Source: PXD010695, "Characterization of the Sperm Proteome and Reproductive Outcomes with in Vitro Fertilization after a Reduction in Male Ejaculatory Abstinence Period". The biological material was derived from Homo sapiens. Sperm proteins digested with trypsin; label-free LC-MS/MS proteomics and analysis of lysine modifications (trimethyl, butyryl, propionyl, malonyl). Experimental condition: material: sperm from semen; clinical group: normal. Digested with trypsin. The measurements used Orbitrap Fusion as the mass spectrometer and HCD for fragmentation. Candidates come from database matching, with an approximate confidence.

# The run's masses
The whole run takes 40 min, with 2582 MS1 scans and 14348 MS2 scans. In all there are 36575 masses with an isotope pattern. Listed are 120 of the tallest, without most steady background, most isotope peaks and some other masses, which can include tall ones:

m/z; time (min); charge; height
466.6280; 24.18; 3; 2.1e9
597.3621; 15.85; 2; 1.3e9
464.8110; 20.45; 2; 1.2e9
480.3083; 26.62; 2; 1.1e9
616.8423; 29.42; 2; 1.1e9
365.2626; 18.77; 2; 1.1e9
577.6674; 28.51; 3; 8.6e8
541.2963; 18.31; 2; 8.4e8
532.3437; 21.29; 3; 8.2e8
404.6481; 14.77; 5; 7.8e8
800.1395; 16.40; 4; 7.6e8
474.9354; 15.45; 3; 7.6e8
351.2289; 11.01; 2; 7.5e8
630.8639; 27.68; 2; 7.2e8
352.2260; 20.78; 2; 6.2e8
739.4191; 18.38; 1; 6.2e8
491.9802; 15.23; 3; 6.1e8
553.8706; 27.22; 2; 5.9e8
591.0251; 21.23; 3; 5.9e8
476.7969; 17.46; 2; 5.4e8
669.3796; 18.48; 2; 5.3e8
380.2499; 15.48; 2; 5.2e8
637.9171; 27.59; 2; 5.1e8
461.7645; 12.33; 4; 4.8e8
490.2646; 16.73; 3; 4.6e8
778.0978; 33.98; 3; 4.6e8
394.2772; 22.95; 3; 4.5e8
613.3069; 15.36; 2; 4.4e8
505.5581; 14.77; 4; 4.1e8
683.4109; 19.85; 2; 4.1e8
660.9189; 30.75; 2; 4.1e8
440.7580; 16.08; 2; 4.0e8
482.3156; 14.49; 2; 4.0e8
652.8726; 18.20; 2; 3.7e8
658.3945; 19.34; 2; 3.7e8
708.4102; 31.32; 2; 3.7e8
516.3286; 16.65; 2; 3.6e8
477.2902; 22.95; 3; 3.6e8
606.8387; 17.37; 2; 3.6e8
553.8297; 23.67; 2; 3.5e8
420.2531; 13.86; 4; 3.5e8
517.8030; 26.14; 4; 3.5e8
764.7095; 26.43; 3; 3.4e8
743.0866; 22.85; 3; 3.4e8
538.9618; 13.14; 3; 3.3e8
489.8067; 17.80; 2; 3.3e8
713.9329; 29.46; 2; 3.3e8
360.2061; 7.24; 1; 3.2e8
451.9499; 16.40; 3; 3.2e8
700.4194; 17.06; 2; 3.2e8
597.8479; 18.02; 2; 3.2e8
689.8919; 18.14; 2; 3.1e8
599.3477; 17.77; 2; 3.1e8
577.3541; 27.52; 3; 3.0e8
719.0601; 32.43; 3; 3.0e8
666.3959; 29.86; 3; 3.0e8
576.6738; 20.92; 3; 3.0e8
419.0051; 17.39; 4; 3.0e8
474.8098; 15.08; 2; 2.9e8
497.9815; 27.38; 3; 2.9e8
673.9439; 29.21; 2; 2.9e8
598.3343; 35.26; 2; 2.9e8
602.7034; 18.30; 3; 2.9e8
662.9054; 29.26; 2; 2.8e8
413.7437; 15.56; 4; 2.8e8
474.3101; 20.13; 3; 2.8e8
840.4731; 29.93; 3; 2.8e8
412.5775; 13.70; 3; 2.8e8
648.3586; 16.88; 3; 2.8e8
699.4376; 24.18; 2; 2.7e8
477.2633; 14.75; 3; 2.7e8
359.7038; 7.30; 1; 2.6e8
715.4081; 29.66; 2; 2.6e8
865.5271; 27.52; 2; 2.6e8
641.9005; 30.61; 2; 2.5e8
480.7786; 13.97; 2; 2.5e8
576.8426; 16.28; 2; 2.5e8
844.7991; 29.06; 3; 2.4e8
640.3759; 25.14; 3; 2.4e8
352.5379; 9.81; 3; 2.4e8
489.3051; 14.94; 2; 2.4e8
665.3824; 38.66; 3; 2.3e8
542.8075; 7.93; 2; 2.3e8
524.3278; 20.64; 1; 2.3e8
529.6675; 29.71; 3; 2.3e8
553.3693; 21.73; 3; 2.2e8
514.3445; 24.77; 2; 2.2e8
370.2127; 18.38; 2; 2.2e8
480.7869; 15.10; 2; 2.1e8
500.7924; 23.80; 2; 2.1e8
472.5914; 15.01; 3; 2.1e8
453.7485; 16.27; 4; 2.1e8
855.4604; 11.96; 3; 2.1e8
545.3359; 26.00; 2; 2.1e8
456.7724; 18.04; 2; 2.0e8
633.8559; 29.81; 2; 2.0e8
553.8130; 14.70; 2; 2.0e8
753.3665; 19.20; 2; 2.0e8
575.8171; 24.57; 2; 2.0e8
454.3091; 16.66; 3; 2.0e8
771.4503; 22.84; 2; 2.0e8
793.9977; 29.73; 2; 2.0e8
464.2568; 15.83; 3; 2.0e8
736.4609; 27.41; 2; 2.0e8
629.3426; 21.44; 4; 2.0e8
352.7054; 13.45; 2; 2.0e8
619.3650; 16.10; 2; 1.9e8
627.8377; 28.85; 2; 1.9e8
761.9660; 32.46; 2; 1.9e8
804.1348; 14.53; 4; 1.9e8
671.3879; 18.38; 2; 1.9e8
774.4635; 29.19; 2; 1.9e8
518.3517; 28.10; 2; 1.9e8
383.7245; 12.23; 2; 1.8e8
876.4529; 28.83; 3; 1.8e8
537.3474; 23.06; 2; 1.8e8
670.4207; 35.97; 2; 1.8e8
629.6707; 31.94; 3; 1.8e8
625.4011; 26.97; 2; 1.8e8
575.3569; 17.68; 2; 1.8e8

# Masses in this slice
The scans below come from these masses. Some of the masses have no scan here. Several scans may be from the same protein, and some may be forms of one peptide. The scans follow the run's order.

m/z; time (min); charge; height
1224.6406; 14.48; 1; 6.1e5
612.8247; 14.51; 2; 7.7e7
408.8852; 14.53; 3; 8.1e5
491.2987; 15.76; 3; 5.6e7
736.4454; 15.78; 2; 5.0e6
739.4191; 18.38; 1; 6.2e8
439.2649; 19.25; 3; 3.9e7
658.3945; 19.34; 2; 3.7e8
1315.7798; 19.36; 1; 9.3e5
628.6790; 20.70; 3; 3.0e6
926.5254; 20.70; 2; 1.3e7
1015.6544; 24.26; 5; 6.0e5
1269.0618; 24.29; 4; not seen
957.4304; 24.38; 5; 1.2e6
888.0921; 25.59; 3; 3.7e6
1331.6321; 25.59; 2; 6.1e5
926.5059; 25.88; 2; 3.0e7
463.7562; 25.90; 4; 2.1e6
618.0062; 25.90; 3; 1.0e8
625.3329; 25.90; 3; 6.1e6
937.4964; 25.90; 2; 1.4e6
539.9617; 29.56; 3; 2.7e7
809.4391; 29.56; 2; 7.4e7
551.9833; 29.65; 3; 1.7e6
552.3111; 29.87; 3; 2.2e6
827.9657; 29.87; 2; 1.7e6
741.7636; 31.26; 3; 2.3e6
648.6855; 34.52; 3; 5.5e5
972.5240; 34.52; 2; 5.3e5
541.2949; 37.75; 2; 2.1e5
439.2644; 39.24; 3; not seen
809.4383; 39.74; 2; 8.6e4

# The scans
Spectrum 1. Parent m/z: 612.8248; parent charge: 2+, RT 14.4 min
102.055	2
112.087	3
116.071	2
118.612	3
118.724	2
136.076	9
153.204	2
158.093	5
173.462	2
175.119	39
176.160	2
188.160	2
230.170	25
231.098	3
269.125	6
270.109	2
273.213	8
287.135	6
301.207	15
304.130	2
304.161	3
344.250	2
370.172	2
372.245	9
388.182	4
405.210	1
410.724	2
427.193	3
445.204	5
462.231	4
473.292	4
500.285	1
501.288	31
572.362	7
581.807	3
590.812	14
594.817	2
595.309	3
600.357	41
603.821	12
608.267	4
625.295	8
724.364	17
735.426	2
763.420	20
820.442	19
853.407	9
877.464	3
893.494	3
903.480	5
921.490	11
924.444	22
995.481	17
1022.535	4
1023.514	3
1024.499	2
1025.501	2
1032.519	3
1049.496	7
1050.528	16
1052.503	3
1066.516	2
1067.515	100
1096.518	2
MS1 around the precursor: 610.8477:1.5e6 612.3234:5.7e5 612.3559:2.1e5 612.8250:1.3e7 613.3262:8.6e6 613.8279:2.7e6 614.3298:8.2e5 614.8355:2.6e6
Assigned peaks:
y1+ 175.119
y2+ 304.161
y3+ 405.210
y4+ 462.231
y5+ 625.295
y6+ 724.364
y7+ 853.407
y8+ 924.444
b1+ 301.207
b2+ 372.245
b3+ 501.288
b4+ 600.357
b5+ 763.420
b6+ 820.442
b7+ 921.490
b8+ 1050.528
y1-NH3+ 158.093
y2-NH3+ 287.135
y3-NH3+ 388.182
y4-NH3+ 445.204
y5-NH3+ 608.267
b7-H2O+ 903.480
b8-H2O+ 1032.519
a1+ 273.213
a2+ 344.250
a3+ 473.292
a4+ 572.362
a5+ 735.426
a7+ 893.494
a8+ 1022.535
prec-H2O++ 603.821
internal-TE 231.098
Imm-E 102.055
Imm-R-NH3 112.087
Imm-Y 136.076
tag ion 230.170
Shortlist:
1. [+229.1629]-AAEVYGTER: 0.99
From: Lactotransferrin (LTF, P02788)

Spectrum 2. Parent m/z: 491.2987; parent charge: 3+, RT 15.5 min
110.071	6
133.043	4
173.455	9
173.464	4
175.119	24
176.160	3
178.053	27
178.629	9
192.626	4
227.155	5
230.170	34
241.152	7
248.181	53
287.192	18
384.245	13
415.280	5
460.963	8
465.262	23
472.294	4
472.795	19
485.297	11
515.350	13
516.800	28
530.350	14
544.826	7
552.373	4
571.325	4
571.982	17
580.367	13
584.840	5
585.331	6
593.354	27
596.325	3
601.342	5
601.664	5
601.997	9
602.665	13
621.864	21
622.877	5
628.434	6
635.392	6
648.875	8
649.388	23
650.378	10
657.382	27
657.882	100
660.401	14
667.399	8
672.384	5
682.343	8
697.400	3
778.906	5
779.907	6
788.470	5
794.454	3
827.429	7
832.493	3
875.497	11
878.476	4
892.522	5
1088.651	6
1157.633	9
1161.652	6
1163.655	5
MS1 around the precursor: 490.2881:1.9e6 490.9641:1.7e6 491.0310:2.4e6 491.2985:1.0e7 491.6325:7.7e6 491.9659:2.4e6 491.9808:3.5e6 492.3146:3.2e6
Assigned peaks:
y1+ 175.119
y5+ 892.522
y7+ 1088.651
y7++ 544.826
y8++ 593.354
b1+ 287.192
b2+ 384.245
b4+ 580.367
b5+ 667.399
b6+ 827.429
b8++ 649.388
y2-NH3+ 515.350
y3-NH3+ 628.434
y4-NH3+ 788.470
y5-NH3+ 875.497
y8-NH3++ 584.840
a4+ 552.373
prec-H2O+++ 485.297
Imm-C(cam) 133.043
tag ion 230.170
Shortlist:
1. [+229.1629]-GPPVSC[+57.0215]IK[+229.1629]R: 0.99
From: Lactotransferrin (LTF, P02788)

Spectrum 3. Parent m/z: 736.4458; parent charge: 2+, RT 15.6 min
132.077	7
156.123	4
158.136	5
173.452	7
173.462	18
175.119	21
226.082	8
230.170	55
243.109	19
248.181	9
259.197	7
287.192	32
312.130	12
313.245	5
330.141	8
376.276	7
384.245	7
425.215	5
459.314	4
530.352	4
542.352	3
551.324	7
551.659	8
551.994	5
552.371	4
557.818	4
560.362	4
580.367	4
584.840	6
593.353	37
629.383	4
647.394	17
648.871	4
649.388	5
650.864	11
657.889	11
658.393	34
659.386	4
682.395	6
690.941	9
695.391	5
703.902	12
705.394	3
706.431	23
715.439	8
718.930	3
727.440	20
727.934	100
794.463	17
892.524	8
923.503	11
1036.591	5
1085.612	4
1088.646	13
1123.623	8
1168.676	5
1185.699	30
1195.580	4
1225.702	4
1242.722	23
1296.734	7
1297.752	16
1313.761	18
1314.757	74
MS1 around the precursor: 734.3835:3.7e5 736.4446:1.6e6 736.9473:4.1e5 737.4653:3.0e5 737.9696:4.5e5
The same neutral mass as scan 2, at another charge and at about the same time. The peaks in common include scan 2's b1+, b2+, b4+, b8++, y1+, y5+, y7+ and y8++.
Assigned peaks:
y1+ 175.119
y5+ 892.524
y7+ 1088.646
y8+ 1185.699
y8++ 593.353
b1+ 287.192
b2+ 384.245
b4+ 580.367
b8++ 649.388
y8-NH3+ 1168.676
y8-NH3++ 584.840
a1+ 259.197
a4+ 552.371
prec-H2O++ 727.440
prec-NH3++ 727.934
tag ion 230.170
Shortlist:
1. [+229.1629]-GPPVSC[+57.0215]IK[+229.1629]R: 0.98
From: Lactotransferrin (LTF, P02788)

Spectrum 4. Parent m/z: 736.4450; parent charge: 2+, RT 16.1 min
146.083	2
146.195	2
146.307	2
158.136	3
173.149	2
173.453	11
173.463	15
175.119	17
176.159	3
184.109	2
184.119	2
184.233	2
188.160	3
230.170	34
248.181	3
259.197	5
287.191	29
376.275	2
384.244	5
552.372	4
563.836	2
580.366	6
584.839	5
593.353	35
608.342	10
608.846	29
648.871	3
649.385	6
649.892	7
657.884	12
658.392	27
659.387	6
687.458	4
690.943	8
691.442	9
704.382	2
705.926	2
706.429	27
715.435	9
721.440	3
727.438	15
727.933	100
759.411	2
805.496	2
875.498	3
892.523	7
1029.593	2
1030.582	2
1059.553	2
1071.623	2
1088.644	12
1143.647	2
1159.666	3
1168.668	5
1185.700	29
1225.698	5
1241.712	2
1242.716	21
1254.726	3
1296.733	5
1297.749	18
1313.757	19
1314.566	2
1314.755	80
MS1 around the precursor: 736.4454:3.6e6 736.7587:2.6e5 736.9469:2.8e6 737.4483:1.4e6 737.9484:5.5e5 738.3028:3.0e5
Same neutral mass as scan 2, in a different charge state. Shared peaks include that scan's b1+, b2+, b4+, b8++, y1+, y5+, y7+ and y8++.
Assigned peaks:
y1+ 175.119
y4+ 805.496
y5+ 892.523
y7+ 1088.644
y8+ 1185.700
y8++ 593.353
b1+ 287.191
b2+ 384.244
b4+ 580.366
b8++ 649.385
y5-NH3+ 875.498
y7-NH3+ 1071.623
y8-NH3+ 1168.668
y8-NH3++ 584.839
a1+ 259.197
a4+ 552.372
prec-H2O++ 727.438
prec-NH3++ 727.933
tag ion 230.170
b8++ 13C 649.892
Shortlist:
1. [+229.1629]-GPPVSC[+57.0215]IK[+229.1629]R: 0.98
From: Lactotransferrin (LTF, P02788)

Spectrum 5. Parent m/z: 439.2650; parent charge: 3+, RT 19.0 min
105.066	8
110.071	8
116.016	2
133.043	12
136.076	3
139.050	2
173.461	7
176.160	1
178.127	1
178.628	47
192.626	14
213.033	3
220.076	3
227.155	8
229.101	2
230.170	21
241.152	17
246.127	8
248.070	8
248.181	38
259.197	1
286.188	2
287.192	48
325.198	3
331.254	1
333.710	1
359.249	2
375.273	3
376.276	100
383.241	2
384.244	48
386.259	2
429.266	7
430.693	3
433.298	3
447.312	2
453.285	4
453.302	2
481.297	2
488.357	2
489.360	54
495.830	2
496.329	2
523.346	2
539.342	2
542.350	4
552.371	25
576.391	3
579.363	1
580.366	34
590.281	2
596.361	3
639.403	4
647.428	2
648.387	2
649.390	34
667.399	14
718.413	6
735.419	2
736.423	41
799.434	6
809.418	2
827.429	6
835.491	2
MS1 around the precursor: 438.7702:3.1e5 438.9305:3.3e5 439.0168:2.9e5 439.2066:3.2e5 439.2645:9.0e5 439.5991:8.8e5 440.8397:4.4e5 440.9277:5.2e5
Compared with scan 2, the neutral mass is about 156.10 Da lighter. Recurring here: that scan's b1+, b2+, b4+, b5+ and b6+. Moved by the same mass: that scan's y5+ to 736.423 (y4+ here).
Assigned peaks:
y1+ 376.276
y2+ 489.360
y3+ 649.390
y3++ 325.198
y4+ 736.423
y5+ 835.491
b1+ 287.192
b2+ 384.244
b3+ 481.297
b4+ 580.366
b5+ 667.399
b6+ 827.429
y1-NH3+ 359.249
y4-H2O+ 718.413
b6-H2O+ 809.418
a1+ 259.197
a3+ 453.302
a4+ 552.371
a5+ 639.403
a6+ 799.434
internal-SC[+57.0215]-CO 220.076
internal-SC[+57.0215] 248.070
Imm-C(cam) 133.043
tag ion 230.170
Shortlist:
1. [+229.1629]-GPPVSC[+57.0215]IK[+229.1629]: 0.99
From: Lactotransferrin (LTF, P02788)

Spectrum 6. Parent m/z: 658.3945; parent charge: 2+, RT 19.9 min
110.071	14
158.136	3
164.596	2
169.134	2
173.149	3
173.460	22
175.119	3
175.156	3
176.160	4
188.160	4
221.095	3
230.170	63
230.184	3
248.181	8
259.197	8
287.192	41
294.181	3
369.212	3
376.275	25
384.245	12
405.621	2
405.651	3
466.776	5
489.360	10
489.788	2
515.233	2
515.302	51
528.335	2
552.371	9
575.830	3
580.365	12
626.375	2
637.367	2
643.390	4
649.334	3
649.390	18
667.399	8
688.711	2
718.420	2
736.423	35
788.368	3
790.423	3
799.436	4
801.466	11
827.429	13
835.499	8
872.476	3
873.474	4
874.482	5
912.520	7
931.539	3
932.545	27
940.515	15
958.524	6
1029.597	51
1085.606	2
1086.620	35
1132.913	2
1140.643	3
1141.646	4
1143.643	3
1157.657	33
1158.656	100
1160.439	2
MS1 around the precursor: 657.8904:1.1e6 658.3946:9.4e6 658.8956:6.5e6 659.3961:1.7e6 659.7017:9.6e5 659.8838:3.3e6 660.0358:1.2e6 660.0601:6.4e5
The same neutral mass as scan 5, in a different charge state. The peaks in common include scan 5's b4+, b5+, b6+, y1+, y2+, y3+, y4+ and y5+.
Assigned peaks:
y1+ 376.275
y2+ 489.360
y3+ 649.390
y4+ 736.423
y5+ 835.499
y6+ 932.545
y6++ 466.776
y7+ 1029.597
y7++ 515.302
b1+ 287.192
b2+ 384.245
b4+ 580.365
b5+ 667.399
b6+ 827.429
b7+ 940.515
a1+ 259.197
a4+ 552.371
a6+ 799.436
a7+ 912.520
internal-PPV 294.181
tag ion 230.170
Shortlist:
1. [+229.1629]-GPPVSC[+57.0215]IK[+229.1629]: 0.99
From: Lactotransferrin (LTF, P02788)

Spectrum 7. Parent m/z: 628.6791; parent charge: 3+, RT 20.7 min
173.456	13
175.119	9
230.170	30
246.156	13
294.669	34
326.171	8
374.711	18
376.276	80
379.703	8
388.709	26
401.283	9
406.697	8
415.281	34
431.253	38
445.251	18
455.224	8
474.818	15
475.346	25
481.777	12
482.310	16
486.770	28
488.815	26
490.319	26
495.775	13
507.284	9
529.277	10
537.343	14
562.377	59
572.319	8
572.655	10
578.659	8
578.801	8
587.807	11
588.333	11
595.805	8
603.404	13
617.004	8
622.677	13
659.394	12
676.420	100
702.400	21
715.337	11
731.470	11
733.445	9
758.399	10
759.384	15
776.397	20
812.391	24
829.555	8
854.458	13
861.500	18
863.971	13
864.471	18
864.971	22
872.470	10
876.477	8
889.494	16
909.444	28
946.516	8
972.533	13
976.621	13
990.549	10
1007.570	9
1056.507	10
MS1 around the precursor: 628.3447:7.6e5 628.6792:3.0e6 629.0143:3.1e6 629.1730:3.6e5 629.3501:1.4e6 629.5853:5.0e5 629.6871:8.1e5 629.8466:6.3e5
Assigned peaks:
y1+ 376.276
y2+ 475.346
y3+ 562.377
y4+ 676.420
b3+ 588.333
b3++ 294.669
b5++ 388.709
b6+ 889.494
b6++ 445.251
b7+ 990.549
b7++ 495.775
y4-NH3+ 659.394
y5-H2O+ 876.477
b5-H2O+ 758.399
b5-NH3+ 759.384
b5-H2O++ 379.703
b6-NH3+ 872.470
b7-H2O+ 972.533
b7-H2O++ 486.770
b8-H2O++ 595.805
a6+ 861.500
prec-H2O+++ 622.677
tag ion 230.170
Shortlist:
1. [+229.1629]-RSDTSLTW[+31.9898]NSVK[+229.1629]: 0.90
From: Lactotransferrin (LTF, P02788)

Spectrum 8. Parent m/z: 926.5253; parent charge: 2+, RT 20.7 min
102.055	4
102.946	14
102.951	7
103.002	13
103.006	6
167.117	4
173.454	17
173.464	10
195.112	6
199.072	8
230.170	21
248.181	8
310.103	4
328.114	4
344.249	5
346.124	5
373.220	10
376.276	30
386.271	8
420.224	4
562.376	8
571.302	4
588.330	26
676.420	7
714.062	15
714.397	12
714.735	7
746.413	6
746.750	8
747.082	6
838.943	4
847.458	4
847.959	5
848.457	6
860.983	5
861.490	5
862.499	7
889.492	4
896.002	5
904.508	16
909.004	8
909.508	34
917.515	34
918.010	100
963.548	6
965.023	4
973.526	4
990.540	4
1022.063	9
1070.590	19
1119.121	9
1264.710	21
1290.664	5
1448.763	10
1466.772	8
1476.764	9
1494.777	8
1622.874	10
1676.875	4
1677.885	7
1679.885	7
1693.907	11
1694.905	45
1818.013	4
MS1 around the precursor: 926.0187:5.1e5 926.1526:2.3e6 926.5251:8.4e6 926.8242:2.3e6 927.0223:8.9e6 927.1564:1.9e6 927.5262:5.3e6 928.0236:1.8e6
Against scan 7, the neutral mass is about 31.98 Da lighter. Shared peaks include scan 7's b3+, b6+, b7+, y1+, y3+ and y4+.
Assigned peaks:
y1+ 376.276
y3+ 562.376
y4+ 676.420
y5+ 862.499
y6+ 963.548
y9+ 1264.710
y11+ 1466.772
b1+ 386.271
b3+ 588.330
b6+ 889.492
b7+ 990.540
b9+ 1290.664
b11+ 1476.764
y11-H2O+ 1448.763
b3-NH3+ 571.302
prec-H2O++ 917.515
prec-NH3++ 918.010
tag ion 230.170
Shortlist:
1. [+229.1629]-RSDTSLTWNSVK[+229.1629]: 0.90
From: Lactotransferrin (LTF, P02788)

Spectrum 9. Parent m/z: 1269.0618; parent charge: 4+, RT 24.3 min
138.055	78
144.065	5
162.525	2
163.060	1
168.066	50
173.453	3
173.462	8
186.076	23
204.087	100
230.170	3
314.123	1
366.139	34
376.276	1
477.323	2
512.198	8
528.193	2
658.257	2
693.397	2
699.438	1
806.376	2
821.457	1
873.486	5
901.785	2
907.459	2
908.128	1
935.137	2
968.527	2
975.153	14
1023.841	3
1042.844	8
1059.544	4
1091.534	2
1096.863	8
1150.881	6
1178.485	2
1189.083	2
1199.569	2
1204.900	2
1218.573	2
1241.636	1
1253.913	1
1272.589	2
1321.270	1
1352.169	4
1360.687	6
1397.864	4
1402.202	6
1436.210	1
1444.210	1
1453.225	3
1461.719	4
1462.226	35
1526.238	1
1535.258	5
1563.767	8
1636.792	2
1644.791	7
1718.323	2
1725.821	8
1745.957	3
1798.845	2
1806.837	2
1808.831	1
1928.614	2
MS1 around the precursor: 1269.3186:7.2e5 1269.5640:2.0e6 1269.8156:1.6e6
Assigned peaks:
y1+ 376.276
y2+ 477.323
y4+ 693.397
y5+ 821.457
y6+ 968.527
y8+ 1241.636
y10+ 1745.957
y10++ 873.486
y13++ 1059.544
y16++ 1189.083
b9-H2O+ 1461.719
oxonium HexNAc fragment 138.055
oxonium HexNAc fragment 144.065
oxonium HexNAc-2H2O 168.066
oxonium HexNAc-H2O 186.076
oxonium HexNAc 204.087
oxonium HexHexNAc 366.139
oxonium Hex2HexNAc 528.193
Y0+++ 907.459
Y1+++ 975.153
Y2+++ 1042.844
Y3+++ 1096.863
Y4+++ 1150.881
Y5+++ 1204.900
Y0++ 1360.687
Y1++ 1462.226
Y2++ 1563.767
Y3++ 1644.791
Y4++ 1725.821
Y5++ 1806.837
tag ion 230.170
Shortlist:
1. [+229.1629]-NGSDC[+57.0215]PDK[+229.1629]FC[+57.0215]LFQSETK[+229.1629] carrying about 2353 Da of N-glycan of unsettled composition: 0.90
From: Lactotransferrin (LTF, P02788)

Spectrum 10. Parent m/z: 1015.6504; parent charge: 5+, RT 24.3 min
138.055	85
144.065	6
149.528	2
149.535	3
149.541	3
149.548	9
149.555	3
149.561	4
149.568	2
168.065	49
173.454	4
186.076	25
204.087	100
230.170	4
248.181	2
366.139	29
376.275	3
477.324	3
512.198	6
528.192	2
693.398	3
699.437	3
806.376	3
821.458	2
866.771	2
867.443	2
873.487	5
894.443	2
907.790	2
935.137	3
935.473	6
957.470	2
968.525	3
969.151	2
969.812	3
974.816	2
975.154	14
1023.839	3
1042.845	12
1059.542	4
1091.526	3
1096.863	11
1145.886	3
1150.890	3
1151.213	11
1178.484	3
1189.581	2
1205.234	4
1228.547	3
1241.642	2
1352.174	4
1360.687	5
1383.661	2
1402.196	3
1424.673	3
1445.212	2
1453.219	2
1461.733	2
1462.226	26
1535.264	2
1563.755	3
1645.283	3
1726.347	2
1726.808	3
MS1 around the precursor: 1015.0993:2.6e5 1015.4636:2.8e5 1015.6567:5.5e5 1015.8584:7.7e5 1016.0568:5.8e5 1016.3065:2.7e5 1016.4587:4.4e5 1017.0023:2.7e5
Assigned peaks:
y1+ 376.275
y2+ 477.324
y4+ 693.398
y5+ 821.458
y6+ 968.525
y8+ 1241.642
y10++ 873.487
y13++ 1059.542
b9-H2O+ 1461.733
oxonium HexNAc fragment 138.055
oxonium HexNAc fragment 144.065
oxonium HexNAc-2H2O 168.065
oxonium HexNAc-H2O 186.076
oxonium HexNAc 204.087
oxonium HexHexNAc 366.139
oxonium Hex2HexNAc 528.192
Y1+++ 975.154
Y2+++ 1042.845
Y3+++ 1096.863
Y4+++ 1150.890
Y0++ 1360.687
Y1++ 1462.226
Y2++ 1563.755
tag ion 230.170
Shortlist:
1. [+229.1629]-NGSDC[+57.0215]PDK[+229.1629]FC[+57.0215]LFQSETK[+229.1629] plus an N-glycan near 2353 Da; its composition is open, taking the precursor as the M+1 isotope peak: 0.90
From: Lactotransferrin (LTF, P02788)

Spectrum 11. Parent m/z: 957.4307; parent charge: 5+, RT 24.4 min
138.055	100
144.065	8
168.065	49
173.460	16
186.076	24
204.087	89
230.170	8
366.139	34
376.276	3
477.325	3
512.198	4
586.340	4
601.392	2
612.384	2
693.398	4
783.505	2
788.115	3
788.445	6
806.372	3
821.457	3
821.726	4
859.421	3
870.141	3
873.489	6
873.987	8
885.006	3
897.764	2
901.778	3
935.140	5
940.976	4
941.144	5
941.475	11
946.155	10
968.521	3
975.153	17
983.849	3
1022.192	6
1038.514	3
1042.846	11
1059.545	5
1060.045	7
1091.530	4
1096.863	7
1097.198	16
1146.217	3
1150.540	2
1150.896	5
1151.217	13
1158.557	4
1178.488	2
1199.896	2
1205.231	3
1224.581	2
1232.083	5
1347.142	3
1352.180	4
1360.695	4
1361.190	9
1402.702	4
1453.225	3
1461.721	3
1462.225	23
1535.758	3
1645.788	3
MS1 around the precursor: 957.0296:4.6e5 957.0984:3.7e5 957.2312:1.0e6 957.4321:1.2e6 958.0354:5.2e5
Assigned peaks:
y1+ 376.276
y2+ 477.325
y4+ 693.398
y5+ 821.457
y6+ 968.521
y10++ 873.489
y13++ 1059.545
b9-H2O+ 1461.721
oxonium HexNAc fragment 138.055
oxonium HexNAc fragment 144.065
oxonium HexNAc-2H2O 168.065
oxonium HexNAc-H2O 186.076
oxonium HexNAc 204.087
oxonium HexHexNAc 366.139
oxonium HexHexNAcFuc 512.198
Y1+++ 975.153
Y2+++ 1042.846
Y2+Fuc+++ 1091.530
Y3+++ 1096.863
Y4+++ 1150.896
Y0++ 1360.695
Y1++ 1462.225
tag ion 230.170
y10++ 13C 873.987
y13++ 13C 1060.045
Y3+++ 13C 1097.198
Y0++ 13C 1361.190
Shortlist:
1. [+229.1629]-NGSDC[+57.0215]PDK[+229.1629]FC[+57.0215]LFQSETK[+229.1629] with an N-glycan of about 2061 Da, composition not settled, taking the precursor as the M+2 isotope peak: 0.90
From: Lactotransferrin (LTF, P02788)

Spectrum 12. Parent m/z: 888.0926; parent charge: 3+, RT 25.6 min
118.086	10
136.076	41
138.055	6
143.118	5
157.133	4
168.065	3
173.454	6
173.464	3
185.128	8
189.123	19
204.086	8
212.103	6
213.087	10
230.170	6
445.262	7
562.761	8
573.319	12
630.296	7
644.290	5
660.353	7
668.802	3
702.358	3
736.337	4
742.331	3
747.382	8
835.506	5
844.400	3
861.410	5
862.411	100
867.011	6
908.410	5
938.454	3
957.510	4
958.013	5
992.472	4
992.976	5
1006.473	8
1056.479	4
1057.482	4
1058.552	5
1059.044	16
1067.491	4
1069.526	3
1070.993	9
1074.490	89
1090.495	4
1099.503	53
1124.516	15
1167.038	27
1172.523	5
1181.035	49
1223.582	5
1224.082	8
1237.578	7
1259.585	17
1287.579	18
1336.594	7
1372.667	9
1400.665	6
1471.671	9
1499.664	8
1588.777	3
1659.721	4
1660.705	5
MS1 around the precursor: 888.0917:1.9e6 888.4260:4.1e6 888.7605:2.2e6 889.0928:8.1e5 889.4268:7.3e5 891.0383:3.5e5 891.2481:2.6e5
Assigned peaks:
y1+ 118.086
y2+ 189.123
y14+ 1588.777
b2+ 445.262
b3+ 573.319
b4+ 660.353
b5+ 747.382
b6+ 862.411
b8+ 1074.490
b13+ 1659.721
b14++ 908.410
b16++ 1006.473
b17++ 1070.993
b18++ 1099.503
b19++ 1181.035
b20++ 1237.578
b6-H2O+ 844.400
b8-H2O+ 1056.479
b18-H2O++ 1090.495
b19-NH3++ 1172.523
internal-LA-CO 157.133
internal-LA 185.128
internal-PN 212.103
internal-DP 213.087
internal-PNC[+57.0215]VDR 742.331
Imm-Y 136.076
tag ion 230.170
b8-H2O+ 13C 1057.482
Shortlist:
1. [+229.1629]-SQQSSDPDPNC[+57.0215]VDRPVEGYLAV: 0.99
From: Lactotransferrin (LTF, P02788)

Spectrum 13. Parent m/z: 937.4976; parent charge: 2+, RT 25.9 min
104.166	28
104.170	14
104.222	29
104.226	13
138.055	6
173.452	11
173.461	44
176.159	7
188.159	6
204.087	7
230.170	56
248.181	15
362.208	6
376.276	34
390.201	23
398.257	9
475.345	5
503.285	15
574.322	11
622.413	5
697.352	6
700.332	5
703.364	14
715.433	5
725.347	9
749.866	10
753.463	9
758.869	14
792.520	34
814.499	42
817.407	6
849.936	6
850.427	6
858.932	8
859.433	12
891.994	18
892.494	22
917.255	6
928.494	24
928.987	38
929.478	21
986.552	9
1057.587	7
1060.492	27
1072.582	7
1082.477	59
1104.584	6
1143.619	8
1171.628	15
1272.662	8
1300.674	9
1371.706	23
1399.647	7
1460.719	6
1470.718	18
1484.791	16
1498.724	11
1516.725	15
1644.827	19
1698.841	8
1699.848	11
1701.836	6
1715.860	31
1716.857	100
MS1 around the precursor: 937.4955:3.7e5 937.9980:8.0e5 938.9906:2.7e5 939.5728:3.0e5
Assigned peaks:
y1+ 376.276
y2+ 475.345
y3+ 622.413
y5+ 792.520
y7+ 986.552
y8+ 1057.587
y9+ 1171.628
y10+ 1300.674
y11+ 1371.706
y12+ 1484.791
b1+ 390.201
b2+ 503.285
b3+ 574.322
b4+ 703.364
b5+ 817.407
b8+ 1082.477
b11+ 1399.647
b12+ 1498.724
a1+ 362.208
a12+ 1470.718
prec-H2O++ 928.494
prec-NH3++ 928.987
tag ion 230.170
Shortlist:
1. [+229.1629]-C[+57.0215]LAENAGDVAFVK[+229.1629] with a sodium ion in place of a proton (+21.982 Da) (unlocalised): 0.90
From: Lactotransferrin (LTF, P02788)

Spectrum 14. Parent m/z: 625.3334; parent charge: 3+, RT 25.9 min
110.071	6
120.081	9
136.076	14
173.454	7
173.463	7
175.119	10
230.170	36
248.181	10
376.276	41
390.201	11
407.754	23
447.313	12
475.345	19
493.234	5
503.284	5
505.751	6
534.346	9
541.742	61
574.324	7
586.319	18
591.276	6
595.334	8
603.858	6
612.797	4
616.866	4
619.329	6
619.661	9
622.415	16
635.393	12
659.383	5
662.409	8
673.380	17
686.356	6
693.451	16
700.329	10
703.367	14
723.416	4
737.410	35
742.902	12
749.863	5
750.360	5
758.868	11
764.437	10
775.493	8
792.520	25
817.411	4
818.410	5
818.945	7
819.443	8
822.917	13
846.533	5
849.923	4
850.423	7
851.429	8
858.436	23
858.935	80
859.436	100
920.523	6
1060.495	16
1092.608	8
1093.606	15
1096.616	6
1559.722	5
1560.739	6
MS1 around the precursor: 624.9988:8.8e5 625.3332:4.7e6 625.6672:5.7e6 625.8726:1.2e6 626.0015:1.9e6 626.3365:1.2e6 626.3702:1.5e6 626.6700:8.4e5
The same neutral mass as scan 13, in a different charge state and at about the same time. The peaks in common include scan 13's b2+, b3+, b4+, b5+, y1+, y2+, y3+ and y5+.
Assigned peaks:
y1+ 376.276
y2+ 475.345
y3+ 622.415
y4+ 693.451
y5+ 792.520
y9++ 586.319
y11++ 686.356
y12++ 742.902
b1+ 390.201
b2+ 503.284
b3+ 574.324
b4+ 703.367
b5+ 817.411
y5-NH3+ 775.493
prec-H2O+++ 619.329
prec-NH3+++ 619.661
Imm-F 120.081
tag ion 230.170
b5+ 13C 818.410
Shortlist:
1. [+229.1629]-C[+57.0215]LAENAGDVAFVK[+229.1629] with a sodium ion in place of a proton (+21.982 Da); the site is not settled: 0.90
From: Lactotransferrin (LTF, P02788)

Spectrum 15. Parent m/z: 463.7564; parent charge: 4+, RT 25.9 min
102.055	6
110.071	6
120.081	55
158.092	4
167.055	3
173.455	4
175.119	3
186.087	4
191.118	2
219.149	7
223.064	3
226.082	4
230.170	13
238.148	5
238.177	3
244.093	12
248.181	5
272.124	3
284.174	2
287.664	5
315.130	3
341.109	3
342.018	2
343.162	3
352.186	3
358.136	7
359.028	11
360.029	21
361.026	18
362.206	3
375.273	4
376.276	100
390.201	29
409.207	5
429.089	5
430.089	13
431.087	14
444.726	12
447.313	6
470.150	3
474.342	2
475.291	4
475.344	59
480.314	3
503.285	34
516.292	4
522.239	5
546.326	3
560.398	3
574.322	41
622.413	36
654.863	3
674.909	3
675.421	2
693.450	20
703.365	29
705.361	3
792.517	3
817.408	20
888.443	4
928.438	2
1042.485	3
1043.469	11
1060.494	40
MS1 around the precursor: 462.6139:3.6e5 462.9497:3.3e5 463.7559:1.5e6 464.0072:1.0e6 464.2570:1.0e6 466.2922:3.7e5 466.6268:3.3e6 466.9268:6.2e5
Relative to scan 14, this peptide measures about 21.98 Da lighter. The peaks in common include scan 14's b3+, b4+, b5+, y1+, y2+, y3+, y4+ and y5+.
Assigned peaks:
y1+ 376.276
y2+ 475.344
y2++ 238.177
y3+ 622.413
y4+ 693.450
y5+ 792.517
b1+ 390.201
b2+ 503.285
b3+ 574.322
b4+ 703.365
b5+ 817.408
b6+ 888.443
b8+ 1060.494
b7-NH3+ 928.438
b8-H2O+ 1042.485
b8-NH3+ 1043.469
a1+ 362.206
a2+ 475.291
a3+ 546.326
internal-NA-CO 158.092
internal-NA 186.087
internal-EN-H2O 226.082
internal-EN 244.093
internal-GDV 272.124
internal-AEN 315.130
internal-AGDV 343.162
internal-NAGD 358.136
Imm-E 102.055
Imm-F 120.081
tag ion 230.170
Shortlist:
1. [+229.1629]-C[+57.0215]LAENAGDVAFVK[+229.1629]: 0.99
From: Lactotransferrin (LTF, P02788)

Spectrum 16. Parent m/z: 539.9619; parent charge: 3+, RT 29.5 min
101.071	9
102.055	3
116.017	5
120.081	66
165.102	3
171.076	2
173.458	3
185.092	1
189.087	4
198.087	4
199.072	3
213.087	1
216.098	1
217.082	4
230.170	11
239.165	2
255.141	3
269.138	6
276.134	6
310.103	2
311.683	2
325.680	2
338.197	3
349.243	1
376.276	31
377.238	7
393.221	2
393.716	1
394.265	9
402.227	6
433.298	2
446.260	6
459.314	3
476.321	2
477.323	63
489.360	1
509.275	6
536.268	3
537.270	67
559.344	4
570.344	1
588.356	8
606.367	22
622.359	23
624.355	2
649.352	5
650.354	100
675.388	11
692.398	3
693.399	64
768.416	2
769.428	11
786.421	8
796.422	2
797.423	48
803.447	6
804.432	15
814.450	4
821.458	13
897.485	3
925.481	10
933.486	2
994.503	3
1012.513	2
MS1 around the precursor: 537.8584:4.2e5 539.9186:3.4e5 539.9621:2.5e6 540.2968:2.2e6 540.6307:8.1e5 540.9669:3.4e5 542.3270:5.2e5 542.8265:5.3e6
Assigned peaks:
y1+ 376.276
y2+ 477.323
y2++ 239.165
y3+ 606.367
y4+ 693.399
y5+ 821.458
b1+ 377.238
b2+ 537.270
b3+ 650.354
b4+ 797.423
b5+ 925.481
b6+ 1012.513
y2-H2O+ 459.314
y3-H2O+ 588.356
y4-H2O+ 675.388
y4-H2O++ 338.197
y5-H2O+ 803.447
y5-NH3+ 804.432
y5-H2O++ 402.227
b6-H2O+ 994.503
a1+ 349.243
a2+ 509.275
a3+ 622.359
a4+ 769.428
a5+ 897.485
internal-SE-CO 189.087
internal-QS-H2O 198.087
internal-SE-H2O 199.072
internal-QS 216.098
internal-SE 217.082
internal-FQ 276.134
Imm-Q 101.071
Imm-E 102.055
Imm-F 120.081
tag ion 230.170
Shortlist:
1. [+229.1629]-FC[+57.0215]LFQSETK[+229.1629]: 0.99
From: Lactotransferrin (LTF, P02788)

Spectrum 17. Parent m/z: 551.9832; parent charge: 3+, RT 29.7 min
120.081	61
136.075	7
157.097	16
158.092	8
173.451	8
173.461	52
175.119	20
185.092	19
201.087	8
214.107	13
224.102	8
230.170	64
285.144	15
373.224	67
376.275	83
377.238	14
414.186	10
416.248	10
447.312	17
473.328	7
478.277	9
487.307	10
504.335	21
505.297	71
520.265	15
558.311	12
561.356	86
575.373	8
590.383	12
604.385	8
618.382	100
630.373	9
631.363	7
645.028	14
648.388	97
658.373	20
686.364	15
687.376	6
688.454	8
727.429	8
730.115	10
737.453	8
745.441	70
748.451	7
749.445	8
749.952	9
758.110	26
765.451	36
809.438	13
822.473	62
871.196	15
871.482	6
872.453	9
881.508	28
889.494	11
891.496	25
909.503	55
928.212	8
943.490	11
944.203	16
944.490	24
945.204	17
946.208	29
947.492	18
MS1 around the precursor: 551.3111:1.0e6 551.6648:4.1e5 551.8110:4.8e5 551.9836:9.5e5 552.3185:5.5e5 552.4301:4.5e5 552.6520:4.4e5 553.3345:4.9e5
Assigned peaks:
y1+ 376.275
y2+ 504.335
y3+ 561.356
y4+ 648.388
y5+ 745.441
y5++ 373.224
y7+ 889.494
b1+ 377.238
b2+ 505.297
b3+ 618.382
b4+ 765.451
b5+ 822.473
b6+ 909.503
y2-NH3+ 487.307
y4-H2O+ 630.373
y4-NH3+ 631.363
y5-H2O+ 727.429
y7-H2O+ 871.482
b6-H2O+ 891.496
a3+ 590.383
a4+ 737.453
a6+ 881.508
internal-SP-CO 157.097
internal-SP 185.092
Imm-F 120.081
tag ion 230.170
Shortlist:
1. [+229.1629]-FQLFGSPSGQK[+229.1629]: 0.99
From: Lactotransferrin (LTF, P02788)

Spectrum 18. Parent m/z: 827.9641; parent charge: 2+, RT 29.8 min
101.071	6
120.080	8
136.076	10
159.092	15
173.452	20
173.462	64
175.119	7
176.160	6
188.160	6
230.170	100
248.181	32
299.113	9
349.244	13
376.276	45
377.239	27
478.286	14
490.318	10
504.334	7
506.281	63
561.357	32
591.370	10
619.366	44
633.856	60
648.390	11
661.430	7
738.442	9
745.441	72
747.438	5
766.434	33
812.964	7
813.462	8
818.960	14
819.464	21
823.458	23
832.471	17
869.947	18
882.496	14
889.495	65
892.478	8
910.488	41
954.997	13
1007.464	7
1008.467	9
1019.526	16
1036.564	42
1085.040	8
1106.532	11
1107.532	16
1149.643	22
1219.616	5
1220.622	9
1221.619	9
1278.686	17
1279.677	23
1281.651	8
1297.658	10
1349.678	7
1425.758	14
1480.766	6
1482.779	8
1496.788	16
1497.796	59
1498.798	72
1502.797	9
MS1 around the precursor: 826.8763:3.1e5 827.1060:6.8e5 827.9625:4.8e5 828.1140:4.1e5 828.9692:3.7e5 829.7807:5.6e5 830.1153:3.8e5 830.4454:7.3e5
Compared with scan 17, this peptide measures about 0.99 Da heavier. Recurring here: that scan's b1+, y1+, y2+, y3+, y4+, y5+ and y7+. Moved by the same mass: scan 17's b2+ to 506.281, b3+ to 619.366, b4+ to 766.434, b5+ to 823.458, b6+ to 910.488.
Assigned peaks:
y1+ 376.276
y2+ 504.334
y3+ 561.357
y4+ 648.390
y5+ 745.441
y6+ 832.471
y7+ 889.495
y8+ 1036.564
y9+ 1149.643
y10+ 1278.686
b1+ 377.239
b2+ 506.281
b3+ 619.366
b4+ 766.434
b5+ 823.458
b6+ 910.488
b6-H2O+ 892.478
a1+ 349.244
a2+ 478.286
a3+ 591.370
a4+ 738.442
a6+ 882.496
prec-H2O++ 818.960
Imm-Q 101.071
Imm-F 120.080
tag ion 230.170
prec-H2O++ 13C 819.464
Shortlist:
1. [+229.1629]-FQ[+0.9840]LFGSPSGQK[+229.1629]: 0.99
From: Lactotransferrin (LTF, P02788)

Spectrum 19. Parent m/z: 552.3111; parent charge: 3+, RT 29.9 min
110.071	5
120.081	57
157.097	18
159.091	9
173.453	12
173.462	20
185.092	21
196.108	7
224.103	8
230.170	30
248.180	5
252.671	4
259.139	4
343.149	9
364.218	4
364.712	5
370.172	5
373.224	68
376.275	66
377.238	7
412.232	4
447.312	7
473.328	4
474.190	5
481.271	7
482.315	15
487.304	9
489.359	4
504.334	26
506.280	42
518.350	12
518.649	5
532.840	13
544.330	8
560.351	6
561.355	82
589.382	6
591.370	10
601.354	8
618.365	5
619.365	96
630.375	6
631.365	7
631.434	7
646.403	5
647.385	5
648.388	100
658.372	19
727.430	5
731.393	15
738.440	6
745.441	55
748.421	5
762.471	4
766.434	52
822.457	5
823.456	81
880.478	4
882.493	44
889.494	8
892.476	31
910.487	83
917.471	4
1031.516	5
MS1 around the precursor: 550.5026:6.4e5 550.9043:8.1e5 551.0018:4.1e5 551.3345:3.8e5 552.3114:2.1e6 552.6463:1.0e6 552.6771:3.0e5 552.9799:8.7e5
Same neutral mass as scan 18, at another charge and at about the same time. Recurring here: that scan's b5+, b6+, y1+, y2+, y3+, y4+, y5+ and y7+.
Assigned peaks:
y1+ 376.275
y2+ 504.334
y2++ 252.671
y3+ 561.355
y4+ 648.388
y5+ 745.441
y5++ 373.224
y7+ 889.494
b1+ 377.238
b2+ 506.280
b3+ 619.365
b4+ 766.434
b5+ 823.456
b6+ 910.487
y2-NH3+ 487.304
y3-NH3+ 544.330
y4-H2O+ 630.375
y4-NH3+ 631.365
y5-H2O+ 727.430
y5-H2O++ 364.218
y5-NH3++ 364.712
b3-H2O+ 601.354
b4-H2O+ 748.421
b6-H2O+ 892.476
a3+ 591.370
a4+ 738.440
a6+ 882.493
internal-SP-CO 157.097
internal-SP 185.092
internal-PSGQ 370.172
Imm-F 120.081
tag ion 230.170
Shortlist:
1. [+229.1629]-FQ[+0.9840]LFGSPSGQK[+229.1629]: 0.99
From: Lactotransferrin (LTF, P02788)

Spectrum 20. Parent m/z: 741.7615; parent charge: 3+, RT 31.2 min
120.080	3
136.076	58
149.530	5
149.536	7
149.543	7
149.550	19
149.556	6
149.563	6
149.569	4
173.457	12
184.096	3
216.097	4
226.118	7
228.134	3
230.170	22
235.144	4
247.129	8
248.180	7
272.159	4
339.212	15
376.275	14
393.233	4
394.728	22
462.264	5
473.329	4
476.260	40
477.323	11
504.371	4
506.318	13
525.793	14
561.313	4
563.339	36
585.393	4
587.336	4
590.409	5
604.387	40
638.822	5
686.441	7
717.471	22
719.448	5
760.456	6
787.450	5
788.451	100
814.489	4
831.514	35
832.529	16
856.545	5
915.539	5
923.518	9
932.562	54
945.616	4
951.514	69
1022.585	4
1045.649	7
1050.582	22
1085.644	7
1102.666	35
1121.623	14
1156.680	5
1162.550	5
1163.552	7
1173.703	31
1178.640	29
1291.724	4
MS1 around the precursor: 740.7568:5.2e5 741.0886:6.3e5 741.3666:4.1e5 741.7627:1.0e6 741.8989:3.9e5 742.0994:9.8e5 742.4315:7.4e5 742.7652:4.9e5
Assigned peaks:
y1+ 376.275
y2+ 604.387
y3+ 717.471
y4+ 831.514
y5+ 932.562
y6+ 1045.649
y7+ 1102.666
y8+ 1173.703
b1+ 393.233
b2+ 506.318
b3+ 563.339
b5+ 788.451
b6+ 951.514
b7+ 1050.582
b8+ 1121.623
b9+ 1178.640
b10+ 1291.724
y4-NH3+ 814.489
y5-NH3+ 915.539
y7-NH3+ 1085.644
y8-NH3+ 1156.680
a5+ 760.456
a6+ 923.518
a7+ 1022.585
internal-TN 216.097
internal-PQ 226.118
internal-NL 228.134
internal-GIT 272.159
Imm-Y 136.076
tag ion 230.170
Shortlist:
1. [+229.1629]-YLGPQYVAGITNLK[+100.0160]K[+229.1629]: 0.90
From: Lactotransferrin (LTF, P02788)

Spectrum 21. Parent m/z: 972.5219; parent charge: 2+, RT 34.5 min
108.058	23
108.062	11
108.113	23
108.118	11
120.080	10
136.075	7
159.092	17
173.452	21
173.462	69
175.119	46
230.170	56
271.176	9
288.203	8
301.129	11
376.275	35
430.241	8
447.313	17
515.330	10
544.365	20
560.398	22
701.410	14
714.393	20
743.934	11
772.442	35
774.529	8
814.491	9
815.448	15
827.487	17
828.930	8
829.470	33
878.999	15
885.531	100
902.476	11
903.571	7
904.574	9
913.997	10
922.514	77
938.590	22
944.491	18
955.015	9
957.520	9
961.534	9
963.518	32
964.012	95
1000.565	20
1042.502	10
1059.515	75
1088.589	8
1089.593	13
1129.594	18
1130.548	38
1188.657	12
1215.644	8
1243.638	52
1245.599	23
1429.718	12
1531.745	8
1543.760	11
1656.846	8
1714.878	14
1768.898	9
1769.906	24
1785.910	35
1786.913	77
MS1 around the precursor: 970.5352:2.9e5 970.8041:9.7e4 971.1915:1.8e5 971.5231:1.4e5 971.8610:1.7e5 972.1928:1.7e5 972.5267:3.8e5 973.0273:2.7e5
Assigned peaks:
y1+ 175.119
y2+ 288.203
y4+ 515.330
y5+ 701.410
y6+ 814.491
y7+ 885.531
y8+ 1000.565
y9+ 1129.594
b5+ 815.448
b6+ 944.491
b7+ 1059.515
b8+ 1130.548
b9+ 1243.638
b10+ 1429.718
b11+ 1543.760
b12+ 1656.846
b12++ 828.930
y2-NH3+ 271.176
a9+ 1215.644
prec-H2O++ 963.518
prec-NH3++ 964.012
internal-WN 301.129
Imm-W 159.092
tag ion 230.170
Shortlist:
1. [+229.1629]-SVNGK[+100.0160]EDAIWNLLR: 0.90
From: Lactotransferrin (LTF, P02788)

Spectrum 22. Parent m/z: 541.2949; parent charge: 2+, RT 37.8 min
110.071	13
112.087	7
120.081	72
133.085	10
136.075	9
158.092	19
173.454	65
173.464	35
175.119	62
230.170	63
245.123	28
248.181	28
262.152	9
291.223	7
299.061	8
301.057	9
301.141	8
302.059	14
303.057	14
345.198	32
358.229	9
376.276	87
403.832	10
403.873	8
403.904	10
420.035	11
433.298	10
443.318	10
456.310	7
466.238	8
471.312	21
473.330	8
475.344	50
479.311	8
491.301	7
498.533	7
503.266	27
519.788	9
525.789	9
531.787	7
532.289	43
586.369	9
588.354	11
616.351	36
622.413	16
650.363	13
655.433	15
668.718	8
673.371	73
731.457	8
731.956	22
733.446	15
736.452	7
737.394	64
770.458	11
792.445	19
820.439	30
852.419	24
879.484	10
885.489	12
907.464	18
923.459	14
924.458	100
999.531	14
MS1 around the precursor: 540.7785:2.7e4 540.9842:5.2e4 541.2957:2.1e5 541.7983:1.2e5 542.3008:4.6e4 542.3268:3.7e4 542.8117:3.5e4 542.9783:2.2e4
Assigned peaks:
y1+ 175.119
y2+ 262.152
y4+ 466.238
y6+ 650.363
y7+ 737.394
b1+ 345.198
b3+ 503.266
b4+ 616.351
b5+ 673.371
b6+ 820.439
b7+ 907.464
y1-NH3+ 158.092
y2-NH3+ 245.123
a4+ 588.354
a6+ 792.445
prec-H2O++ 532.289
Imm-R-NH3 112.087
Imm-F 120.081
tag ion 230.170
Shortlist:
1. [+229.1629]-DSAIGFSR: 0.99
From: Lactotransferrin (LTF, P02788)

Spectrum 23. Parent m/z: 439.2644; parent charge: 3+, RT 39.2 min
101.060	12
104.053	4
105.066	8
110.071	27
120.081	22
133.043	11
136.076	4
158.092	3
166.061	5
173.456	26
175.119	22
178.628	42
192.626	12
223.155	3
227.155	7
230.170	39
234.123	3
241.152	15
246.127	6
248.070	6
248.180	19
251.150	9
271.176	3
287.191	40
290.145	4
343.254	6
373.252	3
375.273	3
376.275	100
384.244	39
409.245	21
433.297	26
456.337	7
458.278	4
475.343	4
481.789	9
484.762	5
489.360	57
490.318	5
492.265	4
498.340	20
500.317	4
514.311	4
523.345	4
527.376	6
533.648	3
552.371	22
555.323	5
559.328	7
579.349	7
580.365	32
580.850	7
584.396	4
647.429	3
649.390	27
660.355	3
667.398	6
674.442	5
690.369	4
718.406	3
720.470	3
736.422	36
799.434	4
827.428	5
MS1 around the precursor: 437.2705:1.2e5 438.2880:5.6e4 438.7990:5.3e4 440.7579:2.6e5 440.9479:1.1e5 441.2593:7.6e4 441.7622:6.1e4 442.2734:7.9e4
Same precursor as scan 5, but 20 min later. Shared peaks include that scan's b2+, b4+, b5+, b6+, y1+, y2+, y3+ and y4+.
Assigned peaks:
y1+ 376.275
y2+ 489.360
y3+ 649.390
y4+ 736.422
b1+ 287.191
b2+ 384.244
b4+ 580.365
b5+ 667.398
b6+ 827.428
y4-H2O+ 718.406
y5-H2O++ 409.245
a4+ 552.371
a6+ 799.434
internal-SC[+57.0215] 248.070
Imm-C(cam) 133.043
tag ion 230.170
Shortlist:
1. [+229.1629]-GPPVSC[+57.0215]IK[+229.1629]: 0.99
From: Lactotransferrin (LTF, P02788)

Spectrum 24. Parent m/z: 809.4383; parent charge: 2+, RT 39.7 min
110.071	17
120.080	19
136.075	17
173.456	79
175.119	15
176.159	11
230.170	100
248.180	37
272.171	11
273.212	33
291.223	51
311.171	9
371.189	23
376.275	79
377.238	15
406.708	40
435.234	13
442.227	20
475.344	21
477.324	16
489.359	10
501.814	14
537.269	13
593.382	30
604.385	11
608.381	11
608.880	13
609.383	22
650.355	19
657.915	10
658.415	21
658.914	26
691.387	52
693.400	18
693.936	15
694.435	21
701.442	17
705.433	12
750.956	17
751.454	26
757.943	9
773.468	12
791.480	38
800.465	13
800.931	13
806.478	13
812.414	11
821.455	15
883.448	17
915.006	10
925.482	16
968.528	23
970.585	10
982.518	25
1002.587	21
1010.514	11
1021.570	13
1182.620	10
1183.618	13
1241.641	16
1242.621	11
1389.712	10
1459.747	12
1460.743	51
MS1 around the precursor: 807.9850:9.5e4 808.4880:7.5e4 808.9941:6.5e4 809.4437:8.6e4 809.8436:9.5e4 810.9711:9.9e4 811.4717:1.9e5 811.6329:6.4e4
The same neutral mass as scan 16, in a different charge state, but 10 min later. Recurring here: that scan's b1+, b2+, b3+, b5+, y1+, y2+, y4+ and y5+.
Assigned peaks:
y1+ 376.275
y2+ 477.324
y4+ 693.400
y5+ 821.455
y6+ 968.528
y8+ 1241.641
b1+ 377.238
b2+ 537.269
b3+ 650.355
b5+ 925.482
prec-NH3++ 800.931
Imm-F 120.080
tag ion 230.170
Shortlist:
1. [+229.1629]-FC[+57.0215]LFQSETK[+229.1629]: 0.99
From: Lactotransferrin (LTF, P02788)

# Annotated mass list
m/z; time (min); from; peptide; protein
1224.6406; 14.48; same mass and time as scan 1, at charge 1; [+229.1629]-AAEVYGTER; LTF
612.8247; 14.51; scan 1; [+229.1629]-AAEVYGTER; LTF
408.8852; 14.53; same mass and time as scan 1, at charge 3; [+229.1629]-AAEVYGTER; LTF
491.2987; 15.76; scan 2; [+229.1629]-GPPVSC[+57.0215]IK[+229.1629]R; LTF
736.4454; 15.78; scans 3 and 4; [+229.1629]-GPPVSC[+57.0215]IK[+229.1629]R; LTF
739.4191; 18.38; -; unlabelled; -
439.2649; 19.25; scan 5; [+229.1629]-GPPVSC[+57.0215]IK[+229.1629]; LTF
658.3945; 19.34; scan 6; [+229.1629]-GPPVSC[+57.0215]IK[+229.1629]; LTF
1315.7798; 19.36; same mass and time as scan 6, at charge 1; [+229.1629]-GPPVSC[+57.0215]IK[+229.1629]; LTF
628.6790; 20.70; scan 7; [+229.1629]-RSDTSLTW[+31.9898]NSVK[+229.1629]; LTF
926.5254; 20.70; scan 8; [+229.1629]-RSDTSLTWNSVK[+229.1629]; LTF
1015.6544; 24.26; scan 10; [+229.1629]-NGSDC[+57.0215]PDK[+229.1629]FC[+57.0215]LFQSETK[+229.1629] carrying about 2353 Da of N-glycan of unsettled composition, taking the precursor as the M+1 isotope peak; LTF
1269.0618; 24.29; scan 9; [+229.1629]-NGSDC[+57.0215]PDK[+229.1629]FC[+57.0215]LFQSETK[+229.1629] carrying about 2353 Da of N-glycan of unsettled composition; LTF
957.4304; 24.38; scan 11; [+229.1629]-NGSDC[+57.0215]PDK[+229.1629]FC[+57.0215]LFQSETK[+229.1629] with an N-glycan of about 2061 Da, composition not settled, taking the precursor as the M+2 isotope peak; LTF
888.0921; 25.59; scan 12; [+229.1629]-SQQSSDPDPNC[+57.0215]VDRPVEGYLAV; LTF
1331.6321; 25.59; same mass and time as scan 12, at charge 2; [+229.1629]-SQQSSDPDPNC[+57.0215]VDRPVEGYLAV; LTF
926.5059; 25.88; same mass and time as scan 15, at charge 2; [+229.1629]-C[+57.0215]LAENAGDVAFVK[+229.1629]; LTF
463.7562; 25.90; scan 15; [+229.1629]-C[+57.0215]LAENAGDVAFVK[+229.1629]; LTF
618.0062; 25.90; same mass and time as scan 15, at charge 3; [+229.1629]-C[+57.0215]LAENAGDVAFVK[+229.1629]; LTF
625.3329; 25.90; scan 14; [+229.1629]-C[+57.0215]LAENAGDVAFVK[+229.1629], carrying a sodium ion in place of a proton (+21.982 Da) at an undetermined site; LTF
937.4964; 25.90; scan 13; [+229.1629]-C[+57.0215]LAENAGDVAFVK[+229.1629] with a sodium ion in place of a proton (+21.982 Da); the site is not settled; LTF
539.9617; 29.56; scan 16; [+229.1629]-FC[+57.0215]LFQSETK[+229.1629]; LTF
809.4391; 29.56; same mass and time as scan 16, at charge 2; [+229.1629]-FC[+57.0215]LFQSETK[+229.1629]; LTF
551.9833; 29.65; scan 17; [+229.1629]-FQLFGSPSGQK[+229.1629]; LTF
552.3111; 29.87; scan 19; [+229.1629]-FQ[+0.9840]LFGSPSGQK[+229.1629]; LTF
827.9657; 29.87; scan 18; [+229.1629]-FQ[+0.9840]LFGSPSGQK[+229.1629]; LTF
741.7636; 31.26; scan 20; [+229.1629]-YLGPQYVAGITNLK[+100.0160]K[+229.1629]; LTF
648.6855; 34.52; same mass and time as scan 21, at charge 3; [+229.1629]-SVNGK[+100.0160]EDAIWNLLR; LTF
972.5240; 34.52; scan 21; [+229.1629]-SVNGK[+100.0160]EDAIWNLLR; LTF
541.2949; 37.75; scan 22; [+229.1629]-DSAIGFSR; LTF
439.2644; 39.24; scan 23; [+229.1629]-GPPVSC[+57.0215]IK[+229.1629]; LTF
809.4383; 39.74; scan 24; [+229.1629]-FC[+57.0215]LFQSETK[+229.1629]; LTF

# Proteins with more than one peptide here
- Scans 1, 2, 3, 4, 5, 6, 7, 8, 9, 10, 11, 12, 13, 14, 15, 16, 17, 18, 19, 20, 21, 22, 23 and 24: 12 peptides of Lactotransferrin (LTF, P02788). These scans cover residues 50-58, 97-105, 278-291, 305-315, 321-328, 436-457, 462-473, 553-565, 642-658 and 681-695 of its 710 residues.